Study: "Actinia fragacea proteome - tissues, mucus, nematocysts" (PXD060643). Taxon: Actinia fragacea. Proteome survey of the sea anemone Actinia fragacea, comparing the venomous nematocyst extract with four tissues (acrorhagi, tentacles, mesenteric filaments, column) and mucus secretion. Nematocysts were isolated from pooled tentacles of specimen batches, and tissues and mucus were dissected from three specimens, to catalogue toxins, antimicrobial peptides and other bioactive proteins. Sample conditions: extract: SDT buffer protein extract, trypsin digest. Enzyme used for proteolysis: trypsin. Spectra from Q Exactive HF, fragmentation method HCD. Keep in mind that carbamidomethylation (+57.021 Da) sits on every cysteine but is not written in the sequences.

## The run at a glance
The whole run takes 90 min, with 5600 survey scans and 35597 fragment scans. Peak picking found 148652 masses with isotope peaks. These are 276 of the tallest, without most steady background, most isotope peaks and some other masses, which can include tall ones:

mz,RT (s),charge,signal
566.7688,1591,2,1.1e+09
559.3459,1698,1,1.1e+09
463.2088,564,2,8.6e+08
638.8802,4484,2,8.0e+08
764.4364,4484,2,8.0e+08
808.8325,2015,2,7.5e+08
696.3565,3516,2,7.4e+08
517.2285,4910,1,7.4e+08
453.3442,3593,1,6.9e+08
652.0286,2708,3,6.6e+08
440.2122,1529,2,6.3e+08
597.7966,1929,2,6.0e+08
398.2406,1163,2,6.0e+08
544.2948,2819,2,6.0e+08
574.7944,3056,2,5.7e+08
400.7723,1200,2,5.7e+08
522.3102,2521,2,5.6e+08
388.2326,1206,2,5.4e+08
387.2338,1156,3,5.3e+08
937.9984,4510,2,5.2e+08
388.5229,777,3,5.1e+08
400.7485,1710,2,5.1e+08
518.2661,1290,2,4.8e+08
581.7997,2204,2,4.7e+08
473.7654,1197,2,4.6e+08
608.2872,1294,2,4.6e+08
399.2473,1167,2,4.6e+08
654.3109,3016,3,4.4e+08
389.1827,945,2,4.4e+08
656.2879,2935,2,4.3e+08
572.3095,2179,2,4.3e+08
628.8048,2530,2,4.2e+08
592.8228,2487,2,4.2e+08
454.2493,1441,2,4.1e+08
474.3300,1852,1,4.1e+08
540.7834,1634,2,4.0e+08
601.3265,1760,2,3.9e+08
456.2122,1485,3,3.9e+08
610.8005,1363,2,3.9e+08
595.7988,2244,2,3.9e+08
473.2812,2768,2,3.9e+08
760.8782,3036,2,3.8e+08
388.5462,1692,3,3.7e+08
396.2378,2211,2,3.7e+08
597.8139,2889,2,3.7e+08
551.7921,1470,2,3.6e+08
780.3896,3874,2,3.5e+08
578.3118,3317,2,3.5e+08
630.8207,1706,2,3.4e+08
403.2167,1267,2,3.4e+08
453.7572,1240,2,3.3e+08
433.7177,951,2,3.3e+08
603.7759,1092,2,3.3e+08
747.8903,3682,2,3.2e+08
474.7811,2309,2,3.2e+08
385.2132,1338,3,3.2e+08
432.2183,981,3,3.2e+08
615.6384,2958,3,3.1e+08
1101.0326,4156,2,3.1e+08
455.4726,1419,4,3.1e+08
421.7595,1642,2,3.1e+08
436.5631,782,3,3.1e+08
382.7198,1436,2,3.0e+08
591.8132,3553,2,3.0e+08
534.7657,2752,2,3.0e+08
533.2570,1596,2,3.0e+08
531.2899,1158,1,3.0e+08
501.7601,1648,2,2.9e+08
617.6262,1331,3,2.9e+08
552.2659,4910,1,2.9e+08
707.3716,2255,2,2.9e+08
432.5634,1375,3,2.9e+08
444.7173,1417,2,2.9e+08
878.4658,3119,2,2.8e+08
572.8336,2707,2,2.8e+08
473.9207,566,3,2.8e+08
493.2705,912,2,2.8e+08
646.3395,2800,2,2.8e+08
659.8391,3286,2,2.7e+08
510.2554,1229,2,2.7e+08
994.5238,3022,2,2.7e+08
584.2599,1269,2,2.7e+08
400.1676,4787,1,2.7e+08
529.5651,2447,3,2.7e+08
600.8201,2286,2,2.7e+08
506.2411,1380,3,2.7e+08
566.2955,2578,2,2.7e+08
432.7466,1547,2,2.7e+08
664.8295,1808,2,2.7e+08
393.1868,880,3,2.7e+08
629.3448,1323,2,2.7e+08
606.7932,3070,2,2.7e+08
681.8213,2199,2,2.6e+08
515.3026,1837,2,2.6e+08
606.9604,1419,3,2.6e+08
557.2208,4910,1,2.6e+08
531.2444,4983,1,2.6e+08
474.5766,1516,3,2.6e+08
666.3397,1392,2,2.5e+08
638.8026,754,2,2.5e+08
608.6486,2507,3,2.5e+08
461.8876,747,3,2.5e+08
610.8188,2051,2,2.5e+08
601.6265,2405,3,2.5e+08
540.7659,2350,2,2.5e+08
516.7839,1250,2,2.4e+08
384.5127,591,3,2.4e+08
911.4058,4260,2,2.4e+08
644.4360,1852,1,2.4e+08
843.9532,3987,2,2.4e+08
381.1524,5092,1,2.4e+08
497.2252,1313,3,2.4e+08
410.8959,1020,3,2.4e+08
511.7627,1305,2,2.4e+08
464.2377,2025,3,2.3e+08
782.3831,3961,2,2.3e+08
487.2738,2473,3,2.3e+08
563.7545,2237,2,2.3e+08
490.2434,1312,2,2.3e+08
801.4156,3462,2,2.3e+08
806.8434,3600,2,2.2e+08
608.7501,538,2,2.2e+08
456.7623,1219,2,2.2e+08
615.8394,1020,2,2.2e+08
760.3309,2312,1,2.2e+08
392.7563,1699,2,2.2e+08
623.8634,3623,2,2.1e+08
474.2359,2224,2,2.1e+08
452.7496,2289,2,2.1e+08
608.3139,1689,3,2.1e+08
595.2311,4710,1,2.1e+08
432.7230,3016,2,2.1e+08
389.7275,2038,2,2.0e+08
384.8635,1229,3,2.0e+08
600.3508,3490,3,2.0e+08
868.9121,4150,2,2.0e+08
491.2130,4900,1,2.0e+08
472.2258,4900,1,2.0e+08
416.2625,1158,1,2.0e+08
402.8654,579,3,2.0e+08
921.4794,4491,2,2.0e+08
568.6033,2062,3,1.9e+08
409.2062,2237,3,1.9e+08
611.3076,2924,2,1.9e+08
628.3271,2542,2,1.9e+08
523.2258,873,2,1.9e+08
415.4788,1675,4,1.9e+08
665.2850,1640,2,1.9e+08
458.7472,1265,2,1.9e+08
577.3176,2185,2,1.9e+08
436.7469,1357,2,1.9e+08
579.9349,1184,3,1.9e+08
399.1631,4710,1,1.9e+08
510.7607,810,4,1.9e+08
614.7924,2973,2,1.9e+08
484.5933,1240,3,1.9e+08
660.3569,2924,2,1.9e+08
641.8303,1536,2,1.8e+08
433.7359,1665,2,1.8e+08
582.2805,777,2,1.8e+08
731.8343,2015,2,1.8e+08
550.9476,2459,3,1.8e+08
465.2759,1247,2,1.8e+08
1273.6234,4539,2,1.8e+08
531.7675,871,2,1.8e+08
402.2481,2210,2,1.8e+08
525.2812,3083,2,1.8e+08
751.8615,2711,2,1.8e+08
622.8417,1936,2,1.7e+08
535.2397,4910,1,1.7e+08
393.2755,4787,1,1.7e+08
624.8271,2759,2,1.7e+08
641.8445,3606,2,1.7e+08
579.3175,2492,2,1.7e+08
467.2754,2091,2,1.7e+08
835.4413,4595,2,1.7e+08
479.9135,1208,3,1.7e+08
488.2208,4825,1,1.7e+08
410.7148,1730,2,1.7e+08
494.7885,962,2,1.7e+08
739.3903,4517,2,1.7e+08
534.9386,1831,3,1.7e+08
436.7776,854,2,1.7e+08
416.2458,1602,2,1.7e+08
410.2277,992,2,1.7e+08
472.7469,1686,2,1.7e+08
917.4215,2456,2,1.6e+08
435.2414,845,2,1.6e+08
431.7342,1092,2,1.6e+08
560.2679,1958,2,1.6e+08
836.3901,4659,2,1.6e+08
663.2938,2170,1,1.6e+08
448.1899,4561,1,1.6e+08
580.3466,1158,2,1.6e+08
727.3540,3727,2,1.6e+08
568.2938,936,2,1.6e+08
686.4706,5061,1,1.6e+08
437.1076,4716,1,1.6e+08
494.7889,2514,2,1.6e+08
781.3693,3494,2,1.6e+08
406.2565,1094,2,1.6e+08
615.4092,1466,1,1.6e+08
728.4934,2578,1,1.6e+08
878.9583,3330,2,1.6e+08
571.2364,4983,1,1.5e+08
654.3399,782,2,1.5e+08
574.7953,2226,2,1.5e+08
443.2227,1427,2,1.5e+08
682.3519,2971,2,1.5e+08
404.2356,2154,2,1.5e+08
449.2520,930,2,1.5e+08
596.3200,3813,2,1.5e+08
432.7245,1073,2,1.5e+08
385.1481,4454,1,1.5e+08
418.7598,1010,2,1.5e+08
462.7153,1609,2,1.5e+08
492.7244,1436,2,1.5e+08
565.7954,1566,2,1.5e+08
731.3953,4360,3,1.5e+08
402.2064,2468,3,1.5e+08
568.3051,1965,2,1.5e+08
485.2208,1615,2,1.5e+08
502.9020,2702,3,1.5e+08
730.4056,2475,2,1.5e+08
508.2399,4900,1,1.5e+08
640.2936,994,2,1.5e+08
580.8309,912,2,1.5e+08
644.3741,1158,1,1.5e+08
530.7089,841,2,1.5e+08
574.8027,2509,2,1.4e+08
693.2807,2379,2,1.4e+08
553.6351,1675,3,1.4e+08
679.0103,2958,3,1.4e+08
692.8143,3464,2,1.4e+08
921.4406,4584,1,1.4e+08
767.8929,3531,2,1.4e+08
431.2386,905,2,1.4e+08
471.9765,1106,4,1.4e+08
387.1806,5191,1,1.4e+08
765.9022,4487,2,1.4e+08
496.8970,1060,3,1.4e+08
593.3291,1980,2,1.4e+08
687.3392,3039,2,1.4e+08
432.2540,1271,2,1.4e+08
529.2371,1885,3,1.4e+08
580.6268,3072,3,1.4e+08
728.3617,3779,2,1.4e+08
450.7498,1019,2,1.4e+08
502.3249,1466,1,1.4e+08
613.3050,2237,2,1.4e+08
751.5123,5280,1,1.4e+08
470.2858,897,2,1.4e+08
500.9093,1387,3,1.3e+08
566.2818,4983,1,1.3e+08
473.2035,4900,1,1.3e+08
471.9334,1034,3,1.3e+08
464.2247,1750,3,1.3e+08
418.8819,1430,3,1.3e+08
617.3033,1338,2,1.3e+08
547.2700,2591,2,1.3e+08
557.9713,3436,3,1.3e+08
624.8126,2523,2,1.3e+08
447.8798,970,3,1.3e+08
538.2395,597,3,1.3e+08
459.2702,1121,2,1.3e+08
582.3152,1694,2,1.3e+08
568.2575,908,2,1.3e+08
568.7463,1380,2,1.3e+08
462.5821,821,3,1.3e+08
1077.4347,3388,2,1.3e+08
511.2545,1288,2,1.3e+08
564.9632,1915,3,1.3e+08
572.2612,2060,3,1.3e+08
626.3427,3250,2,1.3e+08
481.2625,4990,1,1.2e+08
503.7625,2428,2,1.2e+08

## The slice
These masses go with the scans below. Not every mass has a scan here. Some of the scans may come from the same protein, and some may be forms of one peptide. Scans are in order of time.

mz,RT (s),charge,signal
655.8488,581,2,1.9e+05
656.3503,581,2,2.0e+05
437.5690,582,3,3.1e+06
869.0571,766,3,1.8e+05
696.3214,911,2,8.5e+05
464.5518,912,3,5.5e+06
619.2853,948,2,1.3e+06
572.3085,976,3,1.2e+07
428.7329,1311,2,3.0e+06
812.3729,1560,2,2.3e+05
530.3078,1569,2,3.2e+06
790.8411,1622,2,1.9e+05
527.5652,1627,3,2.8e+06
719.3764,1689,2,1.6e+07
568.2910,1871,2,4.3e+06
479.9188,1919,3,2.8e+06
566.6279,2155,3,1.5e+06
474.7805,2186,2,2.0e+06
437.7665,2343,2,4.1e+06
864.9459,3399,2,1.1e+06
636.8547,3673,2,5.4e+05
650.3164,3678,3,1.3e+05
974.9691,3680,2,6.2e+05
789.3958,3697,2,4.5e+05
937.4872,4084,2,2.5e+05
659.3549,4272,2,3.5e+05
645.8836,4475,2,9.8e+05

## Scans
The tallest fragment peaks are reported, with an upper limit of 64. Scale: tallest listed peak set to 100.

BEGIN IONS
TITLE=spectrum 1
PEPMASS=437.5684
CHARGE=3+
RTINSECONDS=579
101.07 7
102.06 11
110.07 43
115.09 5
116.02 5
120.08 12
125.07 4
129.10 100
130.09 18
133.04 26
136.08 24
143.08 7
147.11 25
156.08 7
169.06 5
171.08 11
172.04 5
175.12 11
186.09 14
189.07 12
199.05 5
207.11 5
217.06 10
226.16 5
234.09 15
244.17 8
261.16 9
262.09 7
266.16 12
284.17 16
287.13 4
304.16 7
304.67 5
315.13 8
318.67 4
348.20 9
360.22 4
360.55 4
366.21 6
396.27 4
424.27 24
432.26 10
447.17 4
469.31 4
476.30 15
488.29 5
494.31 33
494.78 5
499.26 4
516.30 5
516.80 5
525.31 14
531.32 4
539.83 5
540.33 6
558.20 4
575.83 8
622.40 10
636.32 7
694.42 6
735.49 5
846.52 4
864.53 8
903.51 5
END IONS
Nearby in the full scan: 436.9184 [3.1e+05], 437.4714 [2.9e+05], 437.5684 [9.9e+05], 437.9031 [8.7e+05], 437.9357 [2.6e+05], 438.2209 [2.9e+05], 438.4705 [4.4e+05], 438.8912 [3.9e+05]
Match: CTGQELKPLHK
Reliability: confident, 99%
Not ruled out: none
From: Protein DEK-like (LOC116304107, A0A6P8ITV5, Actinia tenebrosa)
Marked peaks: 101.07 (imm(Q)); 102.06 (imm(E)); 110.07 (imm(H)); 129.10 (y1-H2O); 130.09 (y1-NH3); 133.04 (a1); 147.11 (y1); 234.09 (a2); 262.09 (b2); 266.16 (y2-H2O); 284.17 (y2); 287.13 (int(TGQ)); 315.13 (int(GQE)); 348.20 (int(PLH)); 447.17 (b4); 476.30 (y4-H2O); 488.29 (y8-NH3 2+); 494.31 (y4); 516.30 (y9-H2O 2+); 516.80 (y9-H2O 2+ isotope); 525.31 (y9 2+); 558.20 (b5-H2O); 575.83 (y10 2+); 622.40 (y5); 735.49 (y6); 846.52 (y7-H2O); 864.53 (y7)

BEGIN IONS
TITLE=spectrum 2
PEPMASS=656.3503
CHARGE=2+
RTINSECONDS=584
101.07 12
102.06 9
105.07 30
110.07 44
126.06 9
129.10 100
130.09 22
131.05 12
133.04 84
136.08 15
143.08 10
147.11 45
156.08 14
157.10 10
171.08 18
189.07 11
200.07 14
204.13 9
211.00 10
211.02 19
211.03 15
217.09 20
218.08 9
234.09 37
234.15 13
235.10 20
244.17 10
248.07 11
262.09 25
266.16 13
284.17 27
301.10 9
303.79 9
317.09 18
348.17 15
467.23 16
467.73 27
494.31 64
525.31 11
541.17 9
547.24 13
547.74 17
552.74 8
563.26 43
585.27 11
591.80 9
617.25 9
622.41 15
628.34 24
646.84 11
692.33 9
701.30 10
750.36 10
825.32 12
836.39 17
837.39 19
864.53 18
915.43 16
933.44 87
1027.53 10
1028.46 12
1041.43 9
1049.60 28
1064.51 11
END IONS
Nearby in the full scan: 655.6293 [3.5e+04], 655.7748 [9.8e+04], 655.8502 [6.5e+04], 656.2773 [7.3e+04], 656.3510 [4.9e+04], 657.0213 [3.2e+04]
Match: CTGQELKPLHK with an M+1 precursor
Reliability: confident, 99%
Not ruled out: none
From: Protein DEK-like (LOC116304107, A0A6P8ITV5, Actinia tenebrosa)
Marked peaks: 101.07 (imm(Q)); 102.06 (imm(E)); 110.07 (imm(H)); 129.10 (y1-H2O); 130.09 (y1-NH3); 133.04 (a1); 147.11 (y1); 234.09 (a2); 262.09 (b2); 266.16 (y2-H2O); 284.17 (y2); 301.10 (b3-H2O); 494.31 (y4); 525.31 (y9 2+); 622.41 (y5); 646.84 (parent-H2O 2+); 864.53 (y7); 1027.53 (b9); 1049.60 (y9)

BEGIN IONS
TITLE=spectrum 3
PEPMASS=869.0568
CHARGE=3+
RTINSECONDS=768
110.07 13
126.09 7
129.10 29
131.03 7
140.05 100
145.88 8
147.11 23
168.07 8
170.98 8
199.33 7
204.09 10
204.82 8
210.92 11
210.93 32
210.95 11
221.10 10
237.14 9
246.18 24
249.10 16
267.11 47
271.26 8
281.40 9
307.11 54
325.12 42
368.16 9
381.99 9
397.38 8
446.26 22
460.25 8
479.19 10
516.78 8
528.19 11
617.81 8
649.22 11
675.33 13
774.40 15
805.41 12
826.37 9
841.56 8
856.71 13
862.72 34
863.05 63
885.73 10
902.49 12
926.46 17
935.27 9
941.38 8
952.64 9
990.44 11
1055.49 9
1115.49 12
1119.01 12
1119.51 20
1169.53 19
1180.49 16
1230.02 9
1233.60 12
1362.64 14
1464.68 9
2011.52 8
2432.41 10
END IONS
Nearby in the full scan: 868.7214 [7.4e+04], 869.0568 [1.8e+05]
Match: EHTEKDSENATESDEKVNDAEVK with an M+1 precursor
Reliability: confident, 99%
Not ruled out: none
From: Protein DEK-like (LOC116304107, A0A6P8ITV5, Actinia tenebrosa)
Marked peaks: 110.07 (imm(H)); 129.10 (y1-H2O); 147.11 (y1); 246.18 (y2); 249.10 (b4 2+); 267.11 (b2); 368.16 (b3); 446.26 (y4); 479.19 (b4-H2O); 675.33 (y6); 774.40 (y7); 862.72 (parent-H2O 3+); 863.05 (parent-NH3 3+); 902.49 (y8); 990.44 (y18 2+); 1115.49 (b20 2+); 1119.01 (y20 2+); 1119.51 (y20 2+ isotope); 1169.53 (y21 2+); 1233.60 (y11); 1362.64 (y12)

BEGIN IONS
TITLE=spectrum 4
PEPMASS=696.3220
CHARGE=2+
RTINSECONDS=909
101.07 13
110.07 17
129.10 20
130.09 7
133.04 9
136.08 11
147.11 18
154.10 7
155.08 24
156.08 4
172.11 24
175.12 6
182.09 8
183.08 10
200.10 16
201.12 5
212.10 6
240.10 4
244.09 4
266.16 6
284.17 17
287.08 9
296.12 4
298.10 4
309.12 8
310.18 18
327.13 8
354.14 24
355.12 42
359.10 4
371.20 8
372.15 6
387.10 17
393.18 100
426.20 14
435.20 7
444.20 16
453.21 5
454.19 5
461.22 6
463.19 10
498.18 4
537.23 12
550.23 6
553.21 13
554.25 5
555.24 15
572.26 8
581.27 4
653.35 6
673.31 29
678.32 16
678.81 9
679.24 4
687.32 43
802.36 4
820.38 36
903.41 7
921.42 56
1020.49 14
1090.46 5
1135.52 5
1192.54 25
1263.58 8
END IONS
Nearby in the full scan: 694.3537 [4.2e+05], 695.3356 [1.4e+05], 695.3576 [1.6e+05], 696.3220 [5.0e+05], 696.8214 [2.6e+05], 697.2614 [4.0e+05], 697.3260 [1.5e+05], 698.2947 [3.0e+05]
Match: QAGDVTFTQCHK
Reliability: confident, 99%
Not ruled out: none
From: Serine-arginine protein 55-like (LOC116306158, A0A6P8IXE9, Actinia tenebrosa)
Marked peaks: 101.07 (a1); 110.07 (imm(H)); 129.10 (y1-H2O); 130.09 (y1-NH3); 133.04 (imm(C(cam))); 147.11 (y1); 172.11 (a2); 182.09 (b2-H2O); 183.08 (b2-NH3); 200.10 (b2); 201.12 (int(VT)); 240.10 (b3-NH3); 244.09 (int(AGD)); 266.16 (y2-H2O); 284.17 (y2); 298.10 (int(CH)); 354.14 (b4-H2O); 355.12 (b4-NH3); 372.15 (b4); 444.20 (y3); 453.21 (b5-H2O); 454.19 (b5-NH3); 461.22 (y7 2+); 554.25 (b6-H2O); 555.24 (b6-NH3); 572.26 (b6); 673.31 (y5); 687.32 (parent-H2O 2+); 820.38 (b8); 903.41 (y7-H2O); 921.42 (y7); 1020.49 (y8); 1090.46 (b10-H2O); 1135.52 (y9); 1192.54 (y10); 1263.58 (y11)

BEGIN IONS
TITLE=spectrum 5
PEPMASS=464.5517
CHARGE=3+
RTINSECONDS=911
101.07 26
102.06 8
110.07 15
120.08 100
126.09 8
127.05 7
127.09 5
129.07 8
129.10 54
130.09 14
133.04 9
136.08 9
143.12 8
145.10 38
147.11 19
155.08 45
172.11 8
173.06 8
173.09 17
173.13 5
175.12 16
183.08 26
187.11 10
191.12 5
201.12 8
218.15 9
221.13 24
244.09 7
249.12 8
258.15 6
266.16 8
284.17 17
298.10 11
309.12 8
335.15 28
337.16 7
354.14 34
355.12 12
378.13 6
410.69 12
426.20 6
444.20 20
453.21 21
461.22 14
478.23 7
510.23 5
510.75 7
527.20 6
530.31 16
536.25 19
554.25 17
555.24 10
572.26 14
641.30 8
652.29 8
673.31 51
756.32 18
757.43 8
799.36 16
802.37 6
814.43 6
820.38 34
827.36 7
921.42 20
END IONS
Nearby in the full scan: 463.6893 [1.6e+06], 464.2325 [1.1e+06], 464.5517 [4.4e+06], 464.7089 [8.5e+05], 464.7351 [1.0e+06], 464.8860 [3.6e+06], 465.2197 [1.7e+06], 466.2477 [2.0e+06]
The same neutral mass as scan 4, in a different charge state and at about the same time. Recurring here: that scan's b8, y1, y2, y3, y5, y7 and y7 2+.
Match: QAGDVTFTQCHK
Reliability: confident, 99%
Not ruled out: none
From: Serine-arginine protein 55-like (LOC116306158, A0A6P8IXE9, Actinia tenebrosa)
Marked peaks: 101.07 (a1); 110.07 (imm(H)); 120.08 (imm(F)); 129.07 (int(AG)); 129.10 (y1-H2O); 130.09 (y1-NH3); 133.04 (imm(C(cam))); 147.11 (y1); 172.11 (a2); 173.06 (int(GD)); 173.13 (int(VT-CO)); 183.08 (b2-NH3); 201.12 (int(VT)); 221.13 (int(TF-CO)); 244.09 (int(AGD)); 249.12 (int(TF)); 266.16 (y2-H2O); 284.17 (y2); 298.10 (int(CH)); 337.16 (y5 2+); 354.14 (b4-H2O); 355.12 (b4-NH3); 410.69 (y6 2+); 444.20 (y3); 453.21 (b5-H2O); 461.22 (y7 2+); 478.23 (int(TFTQ)); 510.75 (y8 2+); 527.20 (int(TQCH)); 554.25 (b6-H2O); 555.24 (b6-NH3); 673.31 (y5); 820.38 (b8); 921.42 (y7)

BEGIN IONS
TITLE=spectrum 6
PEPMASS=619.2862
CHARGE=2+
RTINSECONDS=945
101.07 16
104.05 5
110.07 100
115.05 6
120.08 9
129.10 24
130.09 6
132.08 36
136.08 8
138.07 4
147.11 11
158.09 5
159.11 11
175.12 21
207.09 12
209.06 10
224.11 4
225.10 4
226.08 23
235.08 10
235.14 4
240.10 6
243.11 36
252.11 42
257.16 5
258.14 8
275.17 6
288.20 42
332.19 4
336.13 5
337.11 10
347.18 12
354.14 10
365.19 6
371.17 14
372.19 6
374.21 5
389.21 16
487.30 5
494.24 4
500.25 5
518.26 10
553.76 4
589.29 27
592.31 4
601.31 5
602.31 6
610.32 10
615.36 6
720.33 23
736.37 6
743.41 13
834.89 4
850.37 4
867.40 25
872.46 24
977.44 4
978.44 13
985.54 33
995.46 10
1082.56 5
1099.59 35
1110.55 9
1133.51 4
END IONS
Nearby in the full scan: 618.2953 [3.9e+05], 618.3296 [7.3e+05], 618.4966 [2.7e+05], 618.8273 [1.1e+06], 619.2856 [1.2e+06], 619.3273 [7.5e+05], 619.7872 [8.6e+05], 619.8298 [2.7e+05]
Match: NQQFMAENQK
Reliability: confident, 99%
Not ruled out: none
From: Plasminogen receptor (KT)-like (LOC116303395, A0A6P8IP17, Actinia tenebrosa)
Marked peaks: 101.07 (imm(Q)); 104.05 (imm(M)); 120.08 (imm(F)); 129.10 (y1-H2O); 130.09 (y1-NH3); 147.11 (y1); 225.10 (b2-H2O); 226.08 (b2-NH3); 243.11 (b2); 257.16 (y2-H2O); 258.14 (y2-NH3); 275.17 (y2); 354.14 (b3-NH3); 371.17 (b3); 372.19 (y3-NH3); 389.21 (y3); 500.25 (y4-H2O); 518.26 (y4); 589.29 (y5); 720.33 (y6); 850.37 (y7-NH3); 867.40 (y7); 977.44 (y8-H2O); 978.44 (y8-NH3); 995.46 (y8)
Likely also present: HNLEQQIQAR, charge 2, m/z 618.83; its peaks: 175.12 (y1); 252.11 (b2); 365.19 (b3); 374.21 (y3); 487.30 (y4); 494.24 (b4); 615.36 (y5); 743.41 (y6); 872.46 (y7); 985.54 (y8); 1099.59 (y9)

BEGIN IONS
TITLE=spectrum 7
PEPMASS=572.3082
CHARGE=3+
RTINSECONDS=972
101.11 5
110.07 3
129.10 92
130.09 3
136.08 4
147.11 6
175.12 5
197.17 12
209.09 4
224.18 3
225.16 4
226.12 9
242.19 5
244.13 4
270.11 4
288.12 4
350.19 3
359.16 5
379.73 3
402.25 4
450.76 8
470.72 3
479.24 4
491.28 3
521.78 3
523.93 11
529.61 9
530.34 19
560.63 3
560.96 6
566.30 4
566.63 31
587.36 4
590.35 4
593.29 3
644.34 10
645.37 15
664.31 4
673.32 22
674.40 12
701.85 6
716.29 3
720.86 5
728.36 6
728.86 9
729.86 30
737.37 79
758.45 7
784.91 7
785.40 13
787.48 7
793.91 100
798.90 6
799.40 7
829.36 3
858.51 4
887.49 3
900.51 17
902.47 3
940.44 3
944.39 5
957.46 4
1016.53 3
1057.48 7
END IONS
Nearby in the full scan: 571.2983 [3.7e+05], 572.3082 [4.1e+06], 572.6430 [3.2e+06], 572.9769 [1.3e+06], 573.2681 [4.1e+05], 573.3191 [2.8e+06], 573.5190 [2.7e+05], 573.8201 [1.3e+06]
Match: not identified

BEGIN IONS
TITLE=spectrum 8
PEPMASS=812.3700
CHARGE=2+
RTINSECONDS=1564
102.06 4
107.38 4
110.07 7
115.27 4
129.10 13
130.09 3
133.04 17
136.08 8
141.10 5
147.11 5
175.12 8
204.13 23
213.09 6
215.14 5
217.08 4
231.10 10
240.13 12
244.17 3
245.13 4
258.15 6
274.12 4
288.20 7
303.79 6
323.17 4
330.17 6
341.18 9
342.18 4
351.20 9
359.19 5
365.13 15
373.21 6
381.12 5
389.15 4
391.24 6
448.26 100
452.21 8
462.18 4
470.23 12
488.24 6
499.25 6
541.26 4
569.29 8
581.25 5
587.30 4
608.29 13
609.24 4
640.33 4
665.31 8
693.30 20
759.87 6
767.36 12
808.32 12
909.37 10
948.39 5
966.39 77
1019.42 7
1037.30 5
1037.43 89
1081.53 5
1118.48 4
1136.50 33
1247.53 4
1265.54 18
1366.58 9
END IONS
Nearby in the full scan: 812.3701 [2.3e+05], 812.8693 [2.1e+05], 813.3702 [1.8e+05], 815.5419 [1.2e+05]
Match: GSLTEVAGTDCSSPSR
Reliability: confident, 99%
Not ruled out: none
From: RAB11-binding protein RELCH homolog (LOC116299451, A0A6P8IE30, Actinia tenebrosa)
Marked peaks: 102.06 (imm(E)); 133.04 (imm(C(cam))); 175.12 (y1); 213.09 (int(TE-H2O)); 215.14 (int(LT)); 217.08 (int(TD)); 231.10 (int(TE)); 240.13 (b3-H2O); 258.15 (b3); 330.17 (int(TEV)); 341.18 (b4-H2O); 342.18 (y3-NH3); 359.19 (b4); 470.23 (b5-H2O); 488.24 (b5); 569.29 (b6-H2O); 587.30 (b6); 640.33 (b7-H2O); 693.30 (y6); 808.32 (y7); 909.37 (y8); 948.39 (y9-H2O); 966.39 (y9); 1019.42 (y10-H2O); 1037.43 (y10); 1118.48 (y11-H2O); 1136.50 (y11); 1247.53 (b13-H2O); 1265.54 (b13); 1366.58 (y13)

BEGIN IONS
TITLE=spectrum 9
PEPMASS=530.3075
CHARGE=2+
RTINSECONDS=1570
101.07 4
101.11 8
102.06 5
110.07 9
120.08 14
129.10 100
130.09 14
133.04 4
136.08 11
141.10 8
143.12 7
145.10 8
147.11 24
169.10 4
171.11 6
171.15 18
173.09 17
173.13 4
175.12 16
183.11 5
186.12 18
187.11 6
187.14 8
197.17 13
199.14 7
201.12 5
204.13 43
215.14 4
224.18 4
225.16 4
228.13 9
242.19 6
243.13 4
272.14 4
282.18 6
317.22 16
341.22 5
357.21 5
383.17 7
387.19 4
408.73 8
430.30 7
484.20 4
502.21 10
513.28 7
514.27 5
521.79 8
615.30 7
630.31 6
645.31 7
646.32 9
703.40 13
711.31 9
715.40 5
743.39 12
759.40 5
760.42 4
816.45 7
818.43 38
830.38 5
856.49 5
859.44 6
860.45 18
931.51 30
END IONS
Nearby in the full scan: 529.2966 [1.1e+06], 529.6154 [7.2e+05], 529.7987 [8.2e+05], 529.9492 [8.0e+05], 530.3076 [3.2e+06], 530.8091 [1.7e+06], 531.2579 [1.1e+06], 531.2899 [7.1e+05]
Match: KLDGSELLGK
Reliability: confident, 99%
Not ruled out: none
From: Serine-arginine protein 55-like (LOC116306158, A0A6P8IXE9, Actinia tenebrosa)
Marked peaks: 101.11 (a1); 102.06 (imm(E)); 129.10 (y1-H2O); 130.09 (y1-NH3); 147.11 (y1); 186.12 (y2-H2O); 187.11 (y2-NH3); 204.13 (y2); 224.18 (b2-H2O); 225.16 (b2-NH3); 242.19 (b2); 317.22 (y3); 357.21 (b3); 387.19 (int(GSEL)); 430.30 (y4); 521.79 (parent-NH3 2+); 630.31 (b6); 703.40 (y7); 715.40 (a7); 743.39 (b7); 818.43 (y8); 856.49 (b8); 931.51 (y9)

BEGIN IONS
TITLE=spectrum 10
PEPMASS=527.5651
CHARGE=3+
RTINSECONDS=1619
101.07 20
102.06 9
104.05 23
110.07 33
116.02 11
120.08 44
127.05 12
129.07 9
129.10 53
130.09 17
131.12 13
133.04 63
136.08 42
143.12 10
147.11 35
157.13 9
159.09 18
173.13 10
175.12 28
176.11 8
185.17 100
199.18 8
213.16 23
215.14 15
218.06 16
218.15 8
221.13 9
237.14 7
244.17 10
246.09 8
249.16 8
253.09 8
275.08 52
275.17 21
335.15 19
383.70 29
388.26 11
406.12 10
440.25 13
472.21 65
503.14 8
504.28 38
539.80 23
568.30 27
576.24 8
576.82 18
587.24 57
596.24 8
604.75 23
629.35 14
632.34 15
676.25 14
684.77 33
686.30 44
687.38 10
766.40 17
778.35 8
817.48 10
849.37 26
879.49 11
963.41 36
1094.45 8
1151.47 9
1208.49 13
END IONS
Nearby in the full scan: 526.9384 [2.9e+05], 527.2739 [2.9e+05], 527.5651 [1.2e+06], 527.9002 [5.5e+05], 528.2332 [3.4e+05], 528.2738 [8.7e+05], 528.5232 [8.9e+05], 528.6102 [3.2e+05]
Match: VLCGGMNYVDHCR
Reliability: confident, 99%
Not ruled out: none
From: Fumarylacetoacetate hydrolase domain-containing protein 2-like (LOC116302201, A0A6P8IKK9, Actinia tenebrosa)
Marked peaks: 104.05 (imm(M)); 110.07 (imm(H)); 133.04 (imm(C(cam))); 136.08 (imm(Y)); 175.12 (y1); 185.17 (a2); 213.16 (b2); 218.06 (int(CG)); 246.09 (int(MN)); 253.09 (int(DH)); 275.08 (int(CGG)); 335.15 (y2); 406.12 (int(CGGM)); 472.21 (y3); 576.24 (y9 2+); 587.24 (y4); 596.24 (y10-NH3 2+); 604.75 (y10 2+); 676.25 (y11-NH3 2+); 684.77 (y11 2+); 686.30 (y5); 849.37 (y6); 963.41 (y7); 1094.45 (y8); 1151.47 (y9); 1208.49 (y10)

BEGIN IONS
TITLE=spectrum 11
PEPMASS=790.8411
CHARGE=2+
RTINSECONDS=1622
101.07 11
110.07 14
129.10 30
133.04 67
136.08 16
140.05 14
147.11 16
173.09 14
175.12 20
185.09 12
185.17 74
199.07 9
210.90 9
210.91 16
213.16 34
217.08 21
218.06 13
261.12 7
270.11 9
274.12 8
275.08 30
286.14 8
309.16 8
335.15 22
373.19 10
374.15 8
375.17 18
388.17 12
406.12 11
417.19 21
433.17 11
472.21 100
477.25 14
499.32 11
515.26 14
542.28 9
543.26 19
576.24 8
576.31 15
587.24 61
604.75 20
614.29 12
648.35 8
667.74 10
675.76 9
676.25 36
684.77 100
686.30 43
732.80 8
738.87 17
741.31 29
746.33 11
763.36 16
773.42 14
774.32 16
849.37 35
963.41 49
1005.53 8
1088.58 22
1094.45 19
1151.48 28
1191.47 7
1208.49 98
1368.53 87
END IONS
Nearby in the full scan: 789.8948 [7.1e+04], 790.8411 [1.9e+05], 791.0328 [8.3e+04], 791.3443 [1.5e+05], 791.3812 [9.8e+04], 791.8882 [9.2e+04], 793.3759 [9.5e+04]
The same neutral mass as scan 10, in a different charge state and at about the same time. The peaks in common include scan 10's y6, y7, y8, y9, y9 2+, y10, y10 2+ and y11 2+.
Match: VLCGGMNYVDHCR
Reliability: confident, 99%
Not ruled out: none
From: Fumarylacetoacetate hydrolase domain-containing protein 2-like (LOC116302201, A0A6P8IKK9, Actinia tenebrosa)
Marked peaks: 110.07 (imm(H)); 133.04 (imm(C(cam))); 136.08 (imm(Y)); 175.12 (y1); 185.17 (a2); 213.16 (b2); 218.06 (int(CG)); 274.12 (int(LC)); 275.08 (int(CGG)); 335.15 (y2); 373.19 (b3); 388.17 (int(LCGG)); 406.12 (int(CGGM)); 472.21 (y3); 576.24 (y9 2+); 587.24 (y4); 604.75 (y10 2+); 675.76 (y11-H2O 2+); 676.25 (y11-NH3 2+); 684.77 (y11 2+); 686.30 (y5); 732.80 (y12-NH3 2+); 741.31 (y12 2+); 849.37 (y6); 963.41 (y7); 1094.45 (y8); 1151.48 (y9); 1191.47 (y10-NH3); 1208.49 (y10); 1368.53 (y11)

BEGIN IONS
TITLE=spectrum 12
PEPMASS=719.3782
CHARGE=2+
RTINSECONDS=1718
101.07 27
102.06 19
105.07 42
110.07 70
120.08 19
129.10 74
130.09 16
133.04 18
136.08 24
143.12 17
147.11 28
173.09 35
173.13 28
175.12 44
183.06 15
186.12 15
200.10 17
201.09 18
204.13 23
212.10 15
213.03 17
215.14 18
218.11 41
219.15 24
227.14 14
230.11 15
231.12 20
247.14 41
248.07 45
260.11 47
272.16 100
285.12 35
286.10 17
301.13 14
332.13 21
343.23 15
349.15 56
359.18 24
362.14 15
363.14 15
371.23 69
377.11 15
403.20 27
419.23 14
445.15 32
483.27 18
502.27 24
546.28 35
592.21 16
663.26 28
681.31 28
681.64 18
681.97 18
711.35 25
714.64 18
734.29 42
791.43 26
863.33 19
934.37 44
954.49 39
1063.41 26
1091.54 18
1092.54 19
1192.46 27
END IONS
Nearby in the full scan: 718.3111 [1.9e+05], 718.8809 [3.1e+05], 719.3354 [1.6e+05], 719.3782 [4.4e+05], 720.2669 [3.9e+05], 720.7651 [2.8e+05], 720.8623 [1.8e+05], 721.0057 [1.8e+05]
Match: VFVHYTGTLTNGK with an M+1 precursor
Reliability: probable, 90%
Not ruled out: none
From: peptidylprolyl isomerase (LOC116296133, A0A6P8HX91, Actinia tenebrosa)
Marked peaks: 110.07 (imm(H)); 120.08 (imm(F)); 129.10 (y1-H2O); 130.09 (y1-NH3); 136.08 (imm(Y)); 147.11 (y1); 186.12 (y2-H2O); 204.13 (y2); 219.15 (a2); 247.14 (b2); 272.16 (int(GTL)); 419.23 (y4); 483.27 (b4); 546.28 (y10 2+); 791.43 (y8); 954.49 (y9); 1091.54 (y10); 1092.54 (y10 isotope)

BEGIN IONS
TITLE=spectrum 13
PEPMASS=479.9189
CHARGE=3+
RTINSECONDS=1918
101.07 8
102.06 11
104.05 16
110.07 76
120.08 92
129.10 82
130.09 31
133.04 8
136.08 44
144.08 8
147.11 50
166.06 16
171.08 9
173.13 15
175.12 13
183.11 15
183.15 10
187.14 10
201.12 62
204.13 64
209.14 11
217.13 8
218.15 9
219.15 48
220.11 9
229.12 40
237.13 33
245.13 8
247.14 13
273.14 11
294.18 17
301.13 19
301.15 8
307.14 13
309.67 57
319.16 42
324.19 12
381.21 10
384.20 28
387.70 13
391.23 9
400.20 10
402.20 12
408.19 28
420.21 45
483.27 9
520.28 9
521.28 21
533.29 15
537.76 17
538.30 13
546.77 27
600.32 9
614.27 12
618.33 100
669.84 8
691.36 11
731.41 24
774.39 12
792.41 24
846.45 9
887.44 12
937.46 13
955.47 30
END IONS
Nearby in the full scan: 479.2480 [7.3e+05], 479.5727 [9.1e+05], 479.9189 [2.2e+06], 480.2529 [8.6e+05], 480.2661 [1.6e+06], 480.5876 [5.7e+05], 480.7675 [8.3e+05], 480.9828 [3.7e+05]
Match: VFVHYTGTLTN(+0.98)GK
Reliability: confident, 99%
Not ruled out: none
From: peptidylprolyl isomerase (LOC116296133, A0A6P8HX91, Actinia tenebrosa)
Marked peaks: 110.07 (imm(H)); 120.08 (imm(F)); 129.10 (y1-H2O); 130.09 (y1-NH3); 136.08 (imm(Y)); 147.11 (y1); 204.13 (y2); 209.14 (int(VH-CO)); 219.15 (a2); 237.13 (int(VH)); 247.14 (b2); 273.14 (int(HY-CO)); 301.13 (int(HY)); 301.15 (y3-H2O); 319.16 (y3); 384.20 (int(FVH)); 400.20 (int(VHY)); 402.20 (y4-H2O); 420.21 (y4); 483.27 (b4); 533.29 (y5); 537.76 (y10-H2O 2+); 546.77 (y10 2+); 669.84 (y12 2+); 691.36 (y7); 774.39 (y8-H2O); 792.41 (y8); 887.44 (b8-H2O); 937.46 (y9-H2O); 955.47 (y9)

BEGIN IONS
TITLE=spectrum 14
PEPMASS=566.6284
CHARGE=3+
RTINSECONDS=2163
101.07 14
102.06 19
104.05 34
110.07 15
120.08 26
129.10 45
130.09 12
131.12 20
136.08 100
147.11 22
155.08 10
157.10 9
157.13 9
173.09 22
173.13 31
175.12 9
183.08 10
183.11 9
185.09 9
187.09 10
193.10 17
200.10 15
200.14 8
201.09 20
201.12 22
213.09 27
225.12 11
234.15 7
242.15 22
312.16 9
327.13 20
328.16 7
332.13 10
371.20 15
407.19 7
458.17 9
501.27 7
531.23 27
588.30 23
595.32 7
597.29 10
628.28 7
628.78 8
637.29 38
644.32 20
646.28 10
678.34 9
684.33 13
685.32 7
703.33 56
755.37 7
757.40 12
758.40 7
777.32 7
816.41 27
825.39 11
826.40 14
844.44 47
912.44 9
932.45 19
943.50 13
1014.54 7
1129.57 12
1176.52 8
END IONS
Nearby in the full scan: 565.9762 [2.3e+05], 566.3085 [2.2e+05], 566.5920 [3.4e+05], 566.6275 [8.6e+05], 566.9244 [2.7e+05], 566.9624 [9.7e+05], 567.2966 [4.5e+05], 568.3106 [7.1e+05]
Match: IQAQQDAVSLICHSK
Reliability: confident, 99%
Not ruled out: none
From: 26S proteasome non-ATPase regulatory subunit 4 (LOC116298670, A0A6P8I3C8, Actinia tenebrosa)
Marked peaks: 101.07 (imm(Q)); 110.07 (imm(H)); 129.10 (y1-H2O); 130.09 (y1-NH3); 147.11 (y1); 225.12 (b2-NH3); 234.15 (y2); 242.15 (b2); 328.16 (int(QAQ)); 371.20 (y3); 531.23 (y4); 644.32 (y5); 684.33 (b6); 755.37 (b7); 757.40 (y6); 844.44 (y7); 943.50 (y8); 1014.54 (y9); 1129.57 (y10)

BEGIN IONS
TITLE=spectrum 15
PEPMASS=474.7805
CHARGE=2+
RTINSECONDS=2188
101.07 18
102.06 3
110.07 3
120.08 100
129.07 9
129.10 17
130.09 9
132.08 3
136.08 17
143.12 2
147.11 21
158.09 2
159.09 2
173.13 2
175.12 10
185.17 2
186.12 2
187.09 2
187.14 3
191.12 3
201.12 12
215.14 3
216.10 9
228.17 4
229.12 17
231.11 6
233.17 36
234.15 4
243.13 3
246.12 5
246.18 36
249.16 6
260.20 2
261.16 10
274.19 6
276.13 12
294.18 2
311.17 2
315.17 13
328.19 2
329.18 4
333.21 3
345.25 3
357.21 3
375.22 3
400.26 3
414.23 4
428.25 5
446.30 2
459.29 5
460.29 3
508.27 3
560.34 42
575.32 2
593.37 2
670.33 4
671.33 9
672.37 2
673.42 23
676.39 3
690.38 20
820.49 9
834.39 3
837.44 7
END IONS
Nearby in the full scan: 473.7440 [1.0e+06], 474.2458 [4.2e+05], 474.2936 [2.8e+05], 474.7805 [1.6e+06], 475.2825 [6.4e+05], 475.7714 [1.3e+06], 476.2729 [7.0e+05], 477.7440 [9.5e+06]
Match: GAFITNVVK
Reliability: confident, 98%
Not ruled out: none
From: Phosphoinositide phospholipase C (LOC116296605, A0A6P8HYY3, Actinia tenebrosa)
Marked peaks: 101.07 (a2); 120.08 (imm(F)); 129.07 (b2); 129.10 (y1-H2O); 130.09 (y1-NH3); 147.11 (y1); 187.14 (int(IT-CO)); 215.14 (int(IT)); 216.10 (int(TN)); 228.17 (y2-H2O); 233.17 (int(FI-CO)); 246.18 (y2); 261.16 (int(FI)); 276.13 (b3); 311.17 (int(ITN-H2O)); 315.17 (int(TNV)); 329.18 (int(ITN)); 345.25 (y3); 414.23 (int(TNVV)); 428.25 (int(ITNV)); 459.29 (y4); 560.34 (y5); 673.42 (y6); 820.49 (y7)

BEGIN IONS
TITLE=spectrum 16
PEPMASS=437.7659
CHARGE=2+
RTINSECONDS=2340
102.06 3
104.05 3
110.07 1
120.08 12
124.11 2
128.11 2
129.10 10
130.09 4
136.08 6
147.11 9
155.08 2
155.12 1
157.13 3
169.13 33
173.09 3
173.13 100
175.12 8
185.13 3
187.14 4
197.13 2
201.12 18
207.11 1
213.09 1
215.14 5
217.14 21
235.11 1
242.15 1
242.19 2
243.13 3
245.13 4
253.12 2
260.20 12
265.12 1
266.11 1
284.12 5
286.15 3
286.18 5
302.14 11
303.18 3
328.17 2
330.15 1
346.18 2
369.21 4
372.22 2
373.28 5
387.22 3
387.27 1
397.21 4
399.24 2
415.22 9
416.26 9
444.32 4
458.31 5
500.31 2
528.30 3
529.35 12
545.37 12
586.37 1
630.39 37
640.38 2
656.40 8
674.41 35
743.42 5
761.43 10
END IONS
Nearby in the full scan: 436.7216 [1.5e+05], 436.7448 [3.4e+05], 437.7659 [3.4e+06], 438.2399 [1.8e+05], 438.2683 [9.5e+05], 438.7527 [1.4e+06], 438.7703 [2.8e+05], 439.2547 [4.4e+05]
Match: LMTLQIR
Reliability: likely, 80%
Not ruled out: something else - unlikely, 20%
From: Armadillo repeat-containing protein 1 (LOC116288461, A0A6P8H6Z2, Actinia tenebrosa), if the peptide is right
Marked peaks: 104.05 (imm(M)); 175.12 (y1); 217.14 (a2); 245.13 (b2); 328.17 (b3-H2O); 346.18 (b3); 372.22 (y6-H2O 2+); 399.24 (y3-NH3); 416.26 (y3); 529.35 (y4); 630.39 (y5); 743.42 (y6-H2O); 761.43 (y6)

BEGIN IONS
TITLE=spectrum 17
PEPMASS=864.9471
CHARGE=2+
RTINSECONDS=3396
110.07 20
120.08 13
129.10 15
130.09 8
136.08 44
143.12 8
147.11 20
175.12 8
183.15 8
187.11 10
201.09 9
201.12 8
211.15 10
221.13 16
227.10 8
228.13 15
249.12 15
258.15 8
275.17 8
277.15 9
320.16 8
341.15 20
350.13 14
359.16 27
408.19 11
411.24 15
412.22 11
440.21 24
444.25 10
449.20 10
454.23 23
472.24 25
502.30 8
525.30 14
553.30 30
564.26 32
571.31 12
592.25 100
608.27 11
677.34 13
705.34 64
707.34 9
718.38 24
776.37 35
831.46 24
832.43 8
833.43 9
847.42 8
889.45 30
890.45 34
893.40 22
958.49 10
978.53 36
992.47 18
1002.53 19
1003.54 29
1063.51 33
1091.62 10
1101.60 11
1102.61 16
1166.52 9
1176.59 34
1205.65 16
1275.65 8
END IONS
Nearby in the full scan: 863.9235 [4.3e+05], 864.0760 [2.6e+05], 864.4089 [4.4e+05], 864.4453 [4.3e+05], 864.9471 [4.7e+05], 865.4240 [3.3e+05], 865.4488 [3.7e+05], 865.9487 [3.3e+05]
Match: IPENVIAVADVAECTK
Reliability: confident, 99%
Not ruled out: none
From: Glycerol-3-phosphate dehydrogenase [NAD(+)] (LOC116306002, A0A6P8IWV4, Actinia tenebrosa)
Marked peaks: 129.10 (y1-H2O); 130.09 (y1-NH3); 147.11 (y1); 183.15 (a2); 211.15 (b2); 341.15 (int(PEN)); 408.19 (y3); 440.21 (int(PENV)); 454.23 (b4); 525.30 (a5); 553.30 (b5); 608.27 (y5); 707.34 (y6); 893.40 (y8); 992.47 (y9); 1063.51 (y10); 1176.59 (y11)

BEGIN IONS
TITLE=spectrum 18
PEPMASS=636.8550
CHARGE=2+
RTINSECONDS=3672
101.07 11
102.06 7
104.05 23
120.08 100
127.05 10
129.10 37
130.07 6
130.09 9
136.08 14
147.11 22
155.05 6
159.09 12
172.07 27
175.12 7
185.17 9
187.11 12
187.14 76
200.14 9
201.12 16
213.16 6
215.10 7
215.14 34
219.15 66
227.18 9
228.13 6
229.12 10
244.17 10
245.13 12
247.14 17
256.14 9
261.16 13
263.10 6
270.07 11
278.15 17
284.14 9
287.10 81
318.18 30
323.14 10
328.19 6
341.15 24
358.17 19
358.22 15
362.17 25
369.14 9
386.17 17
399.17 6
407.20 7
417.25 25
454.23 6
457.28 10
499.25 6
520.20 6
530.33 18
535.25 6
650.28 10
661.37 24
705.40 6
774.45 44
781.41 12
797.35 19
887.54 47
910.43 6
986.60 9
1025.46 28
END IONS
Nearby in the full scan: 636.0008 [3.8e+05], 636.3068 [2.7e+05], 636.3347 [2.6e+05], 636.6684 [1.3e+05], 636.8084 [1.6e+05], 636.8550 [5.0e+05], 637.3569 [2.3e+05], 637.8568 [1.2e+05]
Match: GNDVIIMLVGNK
Reliability: confident, 99%
Not ruled out: none
From: Ras-related protein Rab-6A isoform X2 (LOC116300301, A0A6P8I8V4, Actinia tenebrosa)
Marked peaks: 104.05 (imm(M)); 129.10 (y1-H2O); 130.09 (y1-NH3); 147.11 (y1); 155.05 (b2-NH3); 172.07 (b2); 261.16 (y2); 270.07 (b3-NH3); 287.10 (b3); 318.18 (y3); 328.19 (int(DVI)); 358.17 (a4); 358.22 (int(IIM)); 369.14 (b4-NH3); 386.17 (b4); 417.25 (y4); 457.28 (int(VIIM)); 499.25 (b5); 530.33 (y5); 661.37 (y6); 774.45 (y7); 887.54 (y8); 986.60 (y9)

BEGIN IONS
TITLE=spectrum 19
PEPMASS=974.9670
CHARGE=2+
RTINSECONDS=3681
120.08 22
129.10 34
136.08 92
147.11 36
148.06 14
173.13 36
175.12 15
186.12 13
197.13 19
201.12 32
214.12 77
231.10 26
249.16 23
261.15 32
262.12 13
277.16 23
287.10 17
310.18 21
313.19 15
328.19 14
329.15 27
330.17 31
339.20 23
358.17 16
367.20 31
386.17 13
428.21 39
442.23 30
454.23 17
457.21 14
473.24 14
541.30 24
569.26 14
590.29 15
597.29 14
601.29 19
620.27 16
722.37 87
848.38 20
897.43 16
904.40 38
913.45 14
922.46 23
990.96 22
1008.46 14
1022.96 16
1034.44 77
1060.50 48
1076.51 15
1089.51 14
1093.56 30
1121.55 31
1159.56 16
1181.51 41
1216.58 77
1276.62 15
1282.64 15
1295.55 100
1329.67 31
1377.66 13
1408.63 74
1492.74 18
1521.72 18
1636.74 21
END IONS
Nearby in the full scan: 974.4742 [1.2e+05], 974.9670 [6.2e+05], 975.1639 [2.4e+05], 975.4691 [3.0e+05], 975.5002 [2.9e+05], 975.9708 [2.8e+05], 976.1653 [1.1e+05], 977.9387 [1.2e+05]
Match: VNVDIINFGEEEANTER
Reliability: confident, 99%
Not ruled out: none
From: 26S proteasome non-ATPase regulatory subunit 4 (LOC116298670, A0A6P8I3C8, Actinia tenebrosa)
Marked peaks: 120.08 (imm(F)); 175.12 (y1); 186.12 (a2); 214.12 (b2); 313.19 (b3); 328.19 (int(VDI)); 329.15 (int(NVD)); 428.21 (b4); 442.23 (int(NVDI)); 541.30 (b5); 590.29 (y5); 848.38 (y7); 1034.44 (y9); 1181.51 (y10); 1295.55 (y11); 1408.63 (y12); 1521.72 (y13); 1636.74 (y14)

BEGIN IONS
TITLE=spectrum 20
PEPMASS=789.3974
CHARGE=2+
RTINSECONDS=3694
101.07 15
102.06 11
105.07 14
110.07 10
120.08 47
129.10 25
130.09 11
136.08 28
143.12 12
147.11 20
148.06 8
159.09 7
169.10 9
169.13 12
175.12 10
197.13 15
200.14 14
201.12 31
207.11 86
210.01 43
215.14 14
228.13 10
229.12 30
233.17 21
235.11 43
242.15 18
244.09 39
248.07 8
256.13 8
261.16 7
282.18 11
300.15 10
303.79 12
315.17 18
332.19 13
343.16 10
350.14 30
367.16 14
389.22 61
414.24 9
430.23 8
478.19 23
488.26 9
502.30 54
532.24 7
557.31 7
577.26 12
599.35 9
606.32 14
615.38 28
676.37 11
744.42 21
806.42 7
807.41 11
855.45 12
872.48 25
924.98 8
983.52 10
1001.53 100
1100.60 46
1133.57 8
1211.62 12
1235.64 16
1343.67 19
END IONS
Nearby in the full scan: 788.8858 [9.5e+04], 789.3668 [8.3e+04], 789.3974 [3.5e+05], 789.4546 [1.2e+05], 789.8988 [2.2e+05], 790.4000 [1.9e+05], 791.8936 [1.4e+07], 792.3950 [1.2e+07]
Match: SFDQVEQEILGGQK
Reliability: confident, 99%
Not ruled out: none
From: Glycerol-3-phosphate dehydrogenase [NAD(+)] (LOC116306002, A0A6P8IWV4, Actinia tenebrosa)
Marked peaks: 101.07 (imm(Q)); 102.06 (imm(E)); 120.08 (imm(F)); 129.10 (y1-H2O); 130.09 (y1-NH3); 147.11 (y1); 200.14 (int(QV-CO)); 201.12 (int(VE-CO)); 207.11 (a2); 228.13 (int(QV)); 229.12 (int(VE)); 235.11 (b2); 244.09 (int(DQ)); 315.17 (y3-NH3); 332.19 (y3); 343.16 (int(DQV)); 350.14 (b3); 389.22 (y4); 478.19 (b4); 502.30 (y5); 577.26 (b5); 606.32 (y11-NH3 2+); 615.38 (y6); 744.42 (y7); 855.45 (y8-NH3); 872.48 (y8); 983.52 (y9-H2O); 1001.53 (y9); 1100.60 (y10); 1211.62 (y11-NH3); 1343.67 (y12)

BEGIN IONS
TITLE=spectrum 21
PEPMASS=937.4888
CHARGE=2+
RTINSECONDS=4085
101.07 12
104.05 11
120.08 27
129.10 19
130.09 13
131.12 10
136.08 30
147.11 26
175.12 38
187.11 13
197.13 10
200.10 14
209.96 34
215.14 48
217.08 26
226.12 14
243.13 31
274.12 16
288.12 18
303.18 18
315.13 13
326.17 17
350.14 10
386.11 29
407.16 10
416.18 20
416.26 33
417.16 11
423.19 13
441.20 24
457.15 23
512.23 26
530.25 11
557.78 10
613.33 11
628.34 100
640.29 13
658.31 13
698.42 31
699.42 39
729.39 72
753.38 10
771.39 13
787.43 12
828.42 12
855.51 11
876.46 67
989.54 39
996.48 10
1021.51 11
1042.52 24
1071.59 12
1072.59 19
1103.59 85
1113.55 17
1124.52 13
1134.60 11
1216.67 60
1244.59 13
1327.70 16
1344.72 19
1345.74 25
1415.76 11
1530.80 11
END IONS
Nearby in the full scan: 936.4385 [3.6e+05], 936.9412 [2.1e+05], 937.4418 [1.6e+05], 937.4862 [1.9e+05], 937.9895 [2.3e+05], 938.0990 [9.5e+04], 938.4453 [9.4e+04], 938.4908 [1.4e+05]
Match: EITDAQLNLFTPDIQR
Reliability: confident, 99%
Not ruled out: none
From: Protein BZZ1-like (LOC116306435, A0A6P8J2R8, Actinia tenebrosa)
Marked peaks: 101.07 (imm(Q)); 120.08 (imm(F)); 175.12 (y1); 200.10 (int(AQ)); 215.14 (a2); 217.08 (int(TD)); 243.13 (b2); 288.12 (int(TDA)); 303.18 (y2); 315.13 (int(DAQ)); 326.17 (b3-H2O); 416.18 (int(TDAQ)); 416.26 (y3); 441.20 (b4-H2O); 512.23 (b5-H2O); 530.25 (b5); 628.34 (y5); 640.29 (b6-H2O); 658.31 (b6); 729.39 (y6); 753.38 (b7-H2O); 771.39 (b7); 876.46 (y7); 989.54 (y8); 1103.59 (y9); 1216.67 (y10); 1327.70 (y11-NH3); 1344.72 (y11); 1345.74 (y11 isotope); 1415.76 (y12); 1530.80 (y13)

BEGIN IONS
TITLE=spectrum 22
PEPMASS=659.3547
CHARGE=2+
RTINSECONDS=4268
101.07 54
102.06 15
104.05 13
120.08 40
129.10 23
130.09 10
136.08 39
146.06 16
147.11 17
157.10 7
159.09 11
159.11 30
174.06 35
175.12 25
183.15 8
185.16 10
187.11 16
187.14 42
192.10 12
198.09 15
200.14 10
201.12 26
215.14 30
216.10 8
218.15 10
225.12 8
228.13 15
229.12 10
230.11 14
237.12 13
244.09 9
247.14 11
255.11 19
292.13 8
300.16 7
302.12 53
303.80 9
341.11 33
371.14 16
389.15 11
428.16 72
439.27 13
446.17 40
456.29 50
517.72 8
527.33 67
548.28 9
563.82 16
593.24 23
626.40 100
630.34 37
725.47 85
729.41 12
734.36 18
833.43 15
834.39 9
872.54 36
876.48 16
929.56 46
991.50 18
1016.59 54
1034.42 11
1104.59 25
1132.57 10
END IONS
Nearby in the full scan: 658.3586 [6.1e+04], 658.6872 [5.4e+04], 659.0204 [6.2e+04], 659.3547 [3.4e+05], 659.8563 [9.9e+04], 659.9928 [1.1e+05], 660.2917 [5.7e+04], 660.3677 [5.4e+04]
Match: (+42.01)-MQSGFVVAPAIR
Reliability: confident, 99%
Not ruled out: none
From: Calcium-activated potassium channel subunit beta-4-like (LOC116303791, A0A6P8ISQ3, Actinia tenebrosa)
Marked peaks: 101.07 (imm(Q)); 104.05 (imm(M)); 120.08 (imm(F)); 146.06 (a1); 174.06 (b1); 175.12 (y1); 198.09 (int(QS-H2O)); 216.10 (int(QS)); 292.13 (int(SGF)); 302.12 (b2); 371.14 (b3-H2O); 389.15 (b3); 428.16 (b4-H2O); 439.27 (y4-NH3); 446.17 (b4); 456.29 (y4); 527.33 (y5); 563.82 (y11-H2O 2+); 593.24 (b5); 626.40 (y6); 725.47 (y7); 872.54 (y8); 929.56 (y9); 1016.59 (y10)

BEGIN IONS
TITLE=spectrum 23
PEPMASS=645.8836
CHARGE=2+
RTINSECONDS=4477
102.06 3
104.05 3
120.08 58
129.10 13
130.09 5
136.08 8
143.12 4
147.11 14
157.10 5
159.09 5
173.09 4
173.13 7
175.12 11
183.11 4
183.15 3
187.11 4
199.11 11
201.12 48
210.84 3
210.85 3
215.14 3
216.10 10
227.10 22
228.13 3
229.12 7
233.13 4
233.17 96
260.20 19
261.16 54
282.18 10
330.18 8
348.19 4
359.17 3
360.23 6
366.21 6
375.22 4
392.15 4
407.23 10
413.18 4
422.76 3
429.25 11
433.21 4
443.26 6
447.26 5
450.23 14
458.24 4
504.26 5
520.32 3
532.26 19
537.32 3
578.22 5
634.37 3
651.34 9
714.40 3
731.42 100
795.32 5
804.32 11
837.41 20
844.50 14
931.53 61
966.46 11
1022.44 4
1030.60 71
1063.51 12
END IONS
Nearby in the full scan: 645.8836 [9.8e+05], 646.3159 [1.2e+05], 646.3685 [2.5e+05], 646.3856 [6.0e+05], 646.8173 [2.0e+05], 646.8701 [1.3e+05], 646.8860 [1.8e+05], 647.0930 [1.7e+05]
Match: FIVSLPNFVVR
Reliability: confident, 99%
Not ruled out: none
From: Proteasome subunit beta (LOC116289355, A0A6P8HAD0, Actinia tenebrosa)
Marked peaks: 120.08 (imm(F)); 173.13 (int(SL-CO)); 175.12 (y1); 183.11 (int(SL-H2O)); 187.11 (int(VS)); 201.12 (int(SL)); 233.17 (a2); 261.16 (b2); 359.17 (int(PNF)); 360.23 (b3); 366.21 (y6 2+); 422.76 (y7 2+); 429.25 (b4-H2O); 447.26 (b4); 458.24 (int(PNFV)); 520.32 (y4); 634.37 (y5); 714.40 (y6-NH3); 731.42 (y6); 844.50 (y7); 931.53 (y8); 1030.60 (y9)

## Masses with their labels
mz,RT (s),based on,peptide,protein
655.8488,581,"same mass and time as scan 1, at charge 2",CTGQELKPLHK,Protein DEK-like (A0A6P8ITV5)
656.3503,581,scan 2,CTGQELKPLHK with an M+1 precursor,Protein DEK-like (A0A6P8ITV5)
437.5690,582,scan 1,CTGQELKPLHK,Protein DEK-like (A0A6P8ITV5)
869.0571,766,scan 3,EHTEKDSENATESDEKVNDAEVK with an M+1 precursor,Protein DEK-like (A0A6P8ITV5)
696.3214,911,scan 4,QAGDVTFTQCHK,Serine-arginine protein 55-like (A0A6P8IXE9)
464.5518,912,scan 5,QAGDVTFTQCHK,Serine-arginine protein 55-like (A0A6P8IXE9)
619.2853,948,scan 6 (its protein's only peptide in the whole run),NQQFMAENQK,Plasminogen receptor (KT)-like (A0A6P8IP17) (rests on one peptide)
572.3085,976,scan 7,unassigned,-
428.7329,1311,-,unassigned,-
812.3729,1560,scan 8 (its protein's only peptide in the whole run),GSLTEVAGTDCSSPSR,RAB11-binding protein RELCH homolog (A0A6P8IE30) (rests on one peptide)
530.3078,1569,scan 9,KLDGSELLGK,Serine-arginine protein 55-like (A0A6P8IXE9)
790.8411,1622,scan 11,VLCGGMNYVDHCR,Fumarylacetoacetate hydrolase domain-containing protein 2-like (A0A6P8IKK9)
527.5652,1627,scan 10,VLCGGMNYVDHCR,Fumarylacetoacetate hydrolase domain-containing protein 2-like (A0A6P8IKK9)
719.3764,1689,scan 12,VFVHYTGTLTNGK with an M+1 precursor,peptidylprolyl isomerase (A0A6P8HX91)
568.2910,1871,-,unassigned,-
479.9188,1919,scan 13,VFVHYTGTLTN(+0.98)GK,peptidylprolyl isomerase (A0A6P8HX91)
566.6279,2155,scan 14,IQAQQDAVSLICHSK,26S proteasome non-ATPase regulatory subunit 4 (A0A6P8I3C8)
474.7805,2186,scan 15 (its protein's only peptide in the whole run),GAFITNVVK,Phosphoinositide phospholipase C (A0A6P8HYY3) (rests on one peptide)
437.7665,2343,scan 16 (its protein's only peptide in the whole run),LMTLQIR (uncertain),"Armadillo repeat-containing protein 1 (A0A6P8H6Z2), if the peptide is right (rests on one peptide)"
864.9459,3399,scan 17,IPENVIAVADVAECTK,Glycerol-3-phosphate dehydrogenase [NAD(+)] (A0A6P8IWV4)
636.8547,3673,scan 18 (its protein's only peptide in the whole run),GNDVIIMLVGNK,Ras-related protein Rab-6A isoform X2 (A0A6P8I8V4) (rests on one peptide)
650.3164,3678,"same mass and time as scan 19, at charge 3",VNVDIINFGEEEANTER,26S proteasome non-ATPase regulatory subunit 4 (A0A6P8I3C8)
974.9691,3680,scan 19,VNVDIINFGEEEANTER,26S proteasome non-ATPase regulatory subunit 4 (A0A6P8I3C8)
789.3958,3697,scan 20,SFDQVEQEILGGQK,Glycerol-3-phosphate dehydrogenase [NAD(+)] (A0A6P8IWV4)
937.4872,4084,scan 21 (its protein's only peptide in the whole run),EITDAQLNLFTPDIQR,Protein BZZ1-like (A0A6P8J2R8) (rests on one peptide)
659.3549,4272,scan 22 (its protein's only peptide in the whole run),(+42.01)-MQSGFVVAPAIR,Calcium-activated potassium channel subunit beta-4-like (A0A6P8ISQ3) (rests on one peptide)
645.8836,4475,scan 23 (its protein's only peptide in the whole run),FIVSLPNFVVR,Proteasome subunit beta (A0A6P8HAD0) (rests on one peptide)

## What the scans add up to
- Scans 1, 2 and 3: 2 peptides of Protein DEK-like (LOC116304107, A0A6P8ITV5, Actinia tenebrosa). These scans cover residues 20-42 and 128-138 of its 327 residues.
- Scans 4, 5 and 9: 2 peptides of Serine-arginine protein 55-like (LOC116306158, A0A6P8IXE9, Actinia tenebrosa). These scans cover residues 134-145 and 167-176 of its 245 residues.
- Scans 14 and 19: 2 peptides of 26S proteasome non-ATPase regulatory subunit 4 (LOC116298670, A0A6P8I3C8, Actinia tenebrosa). These scans cover residues 26-40 and 135-151 of its 401 residues.
- Scans 17 and 20: 2 peptides of Glycerol-3-phosphate dehydrogenase [NAD(+)] (LOC116306002, A0A6P8IWV4, Actinia tenebrosa). These scans cover residues 73-88 and 328-341 of its 391 residues.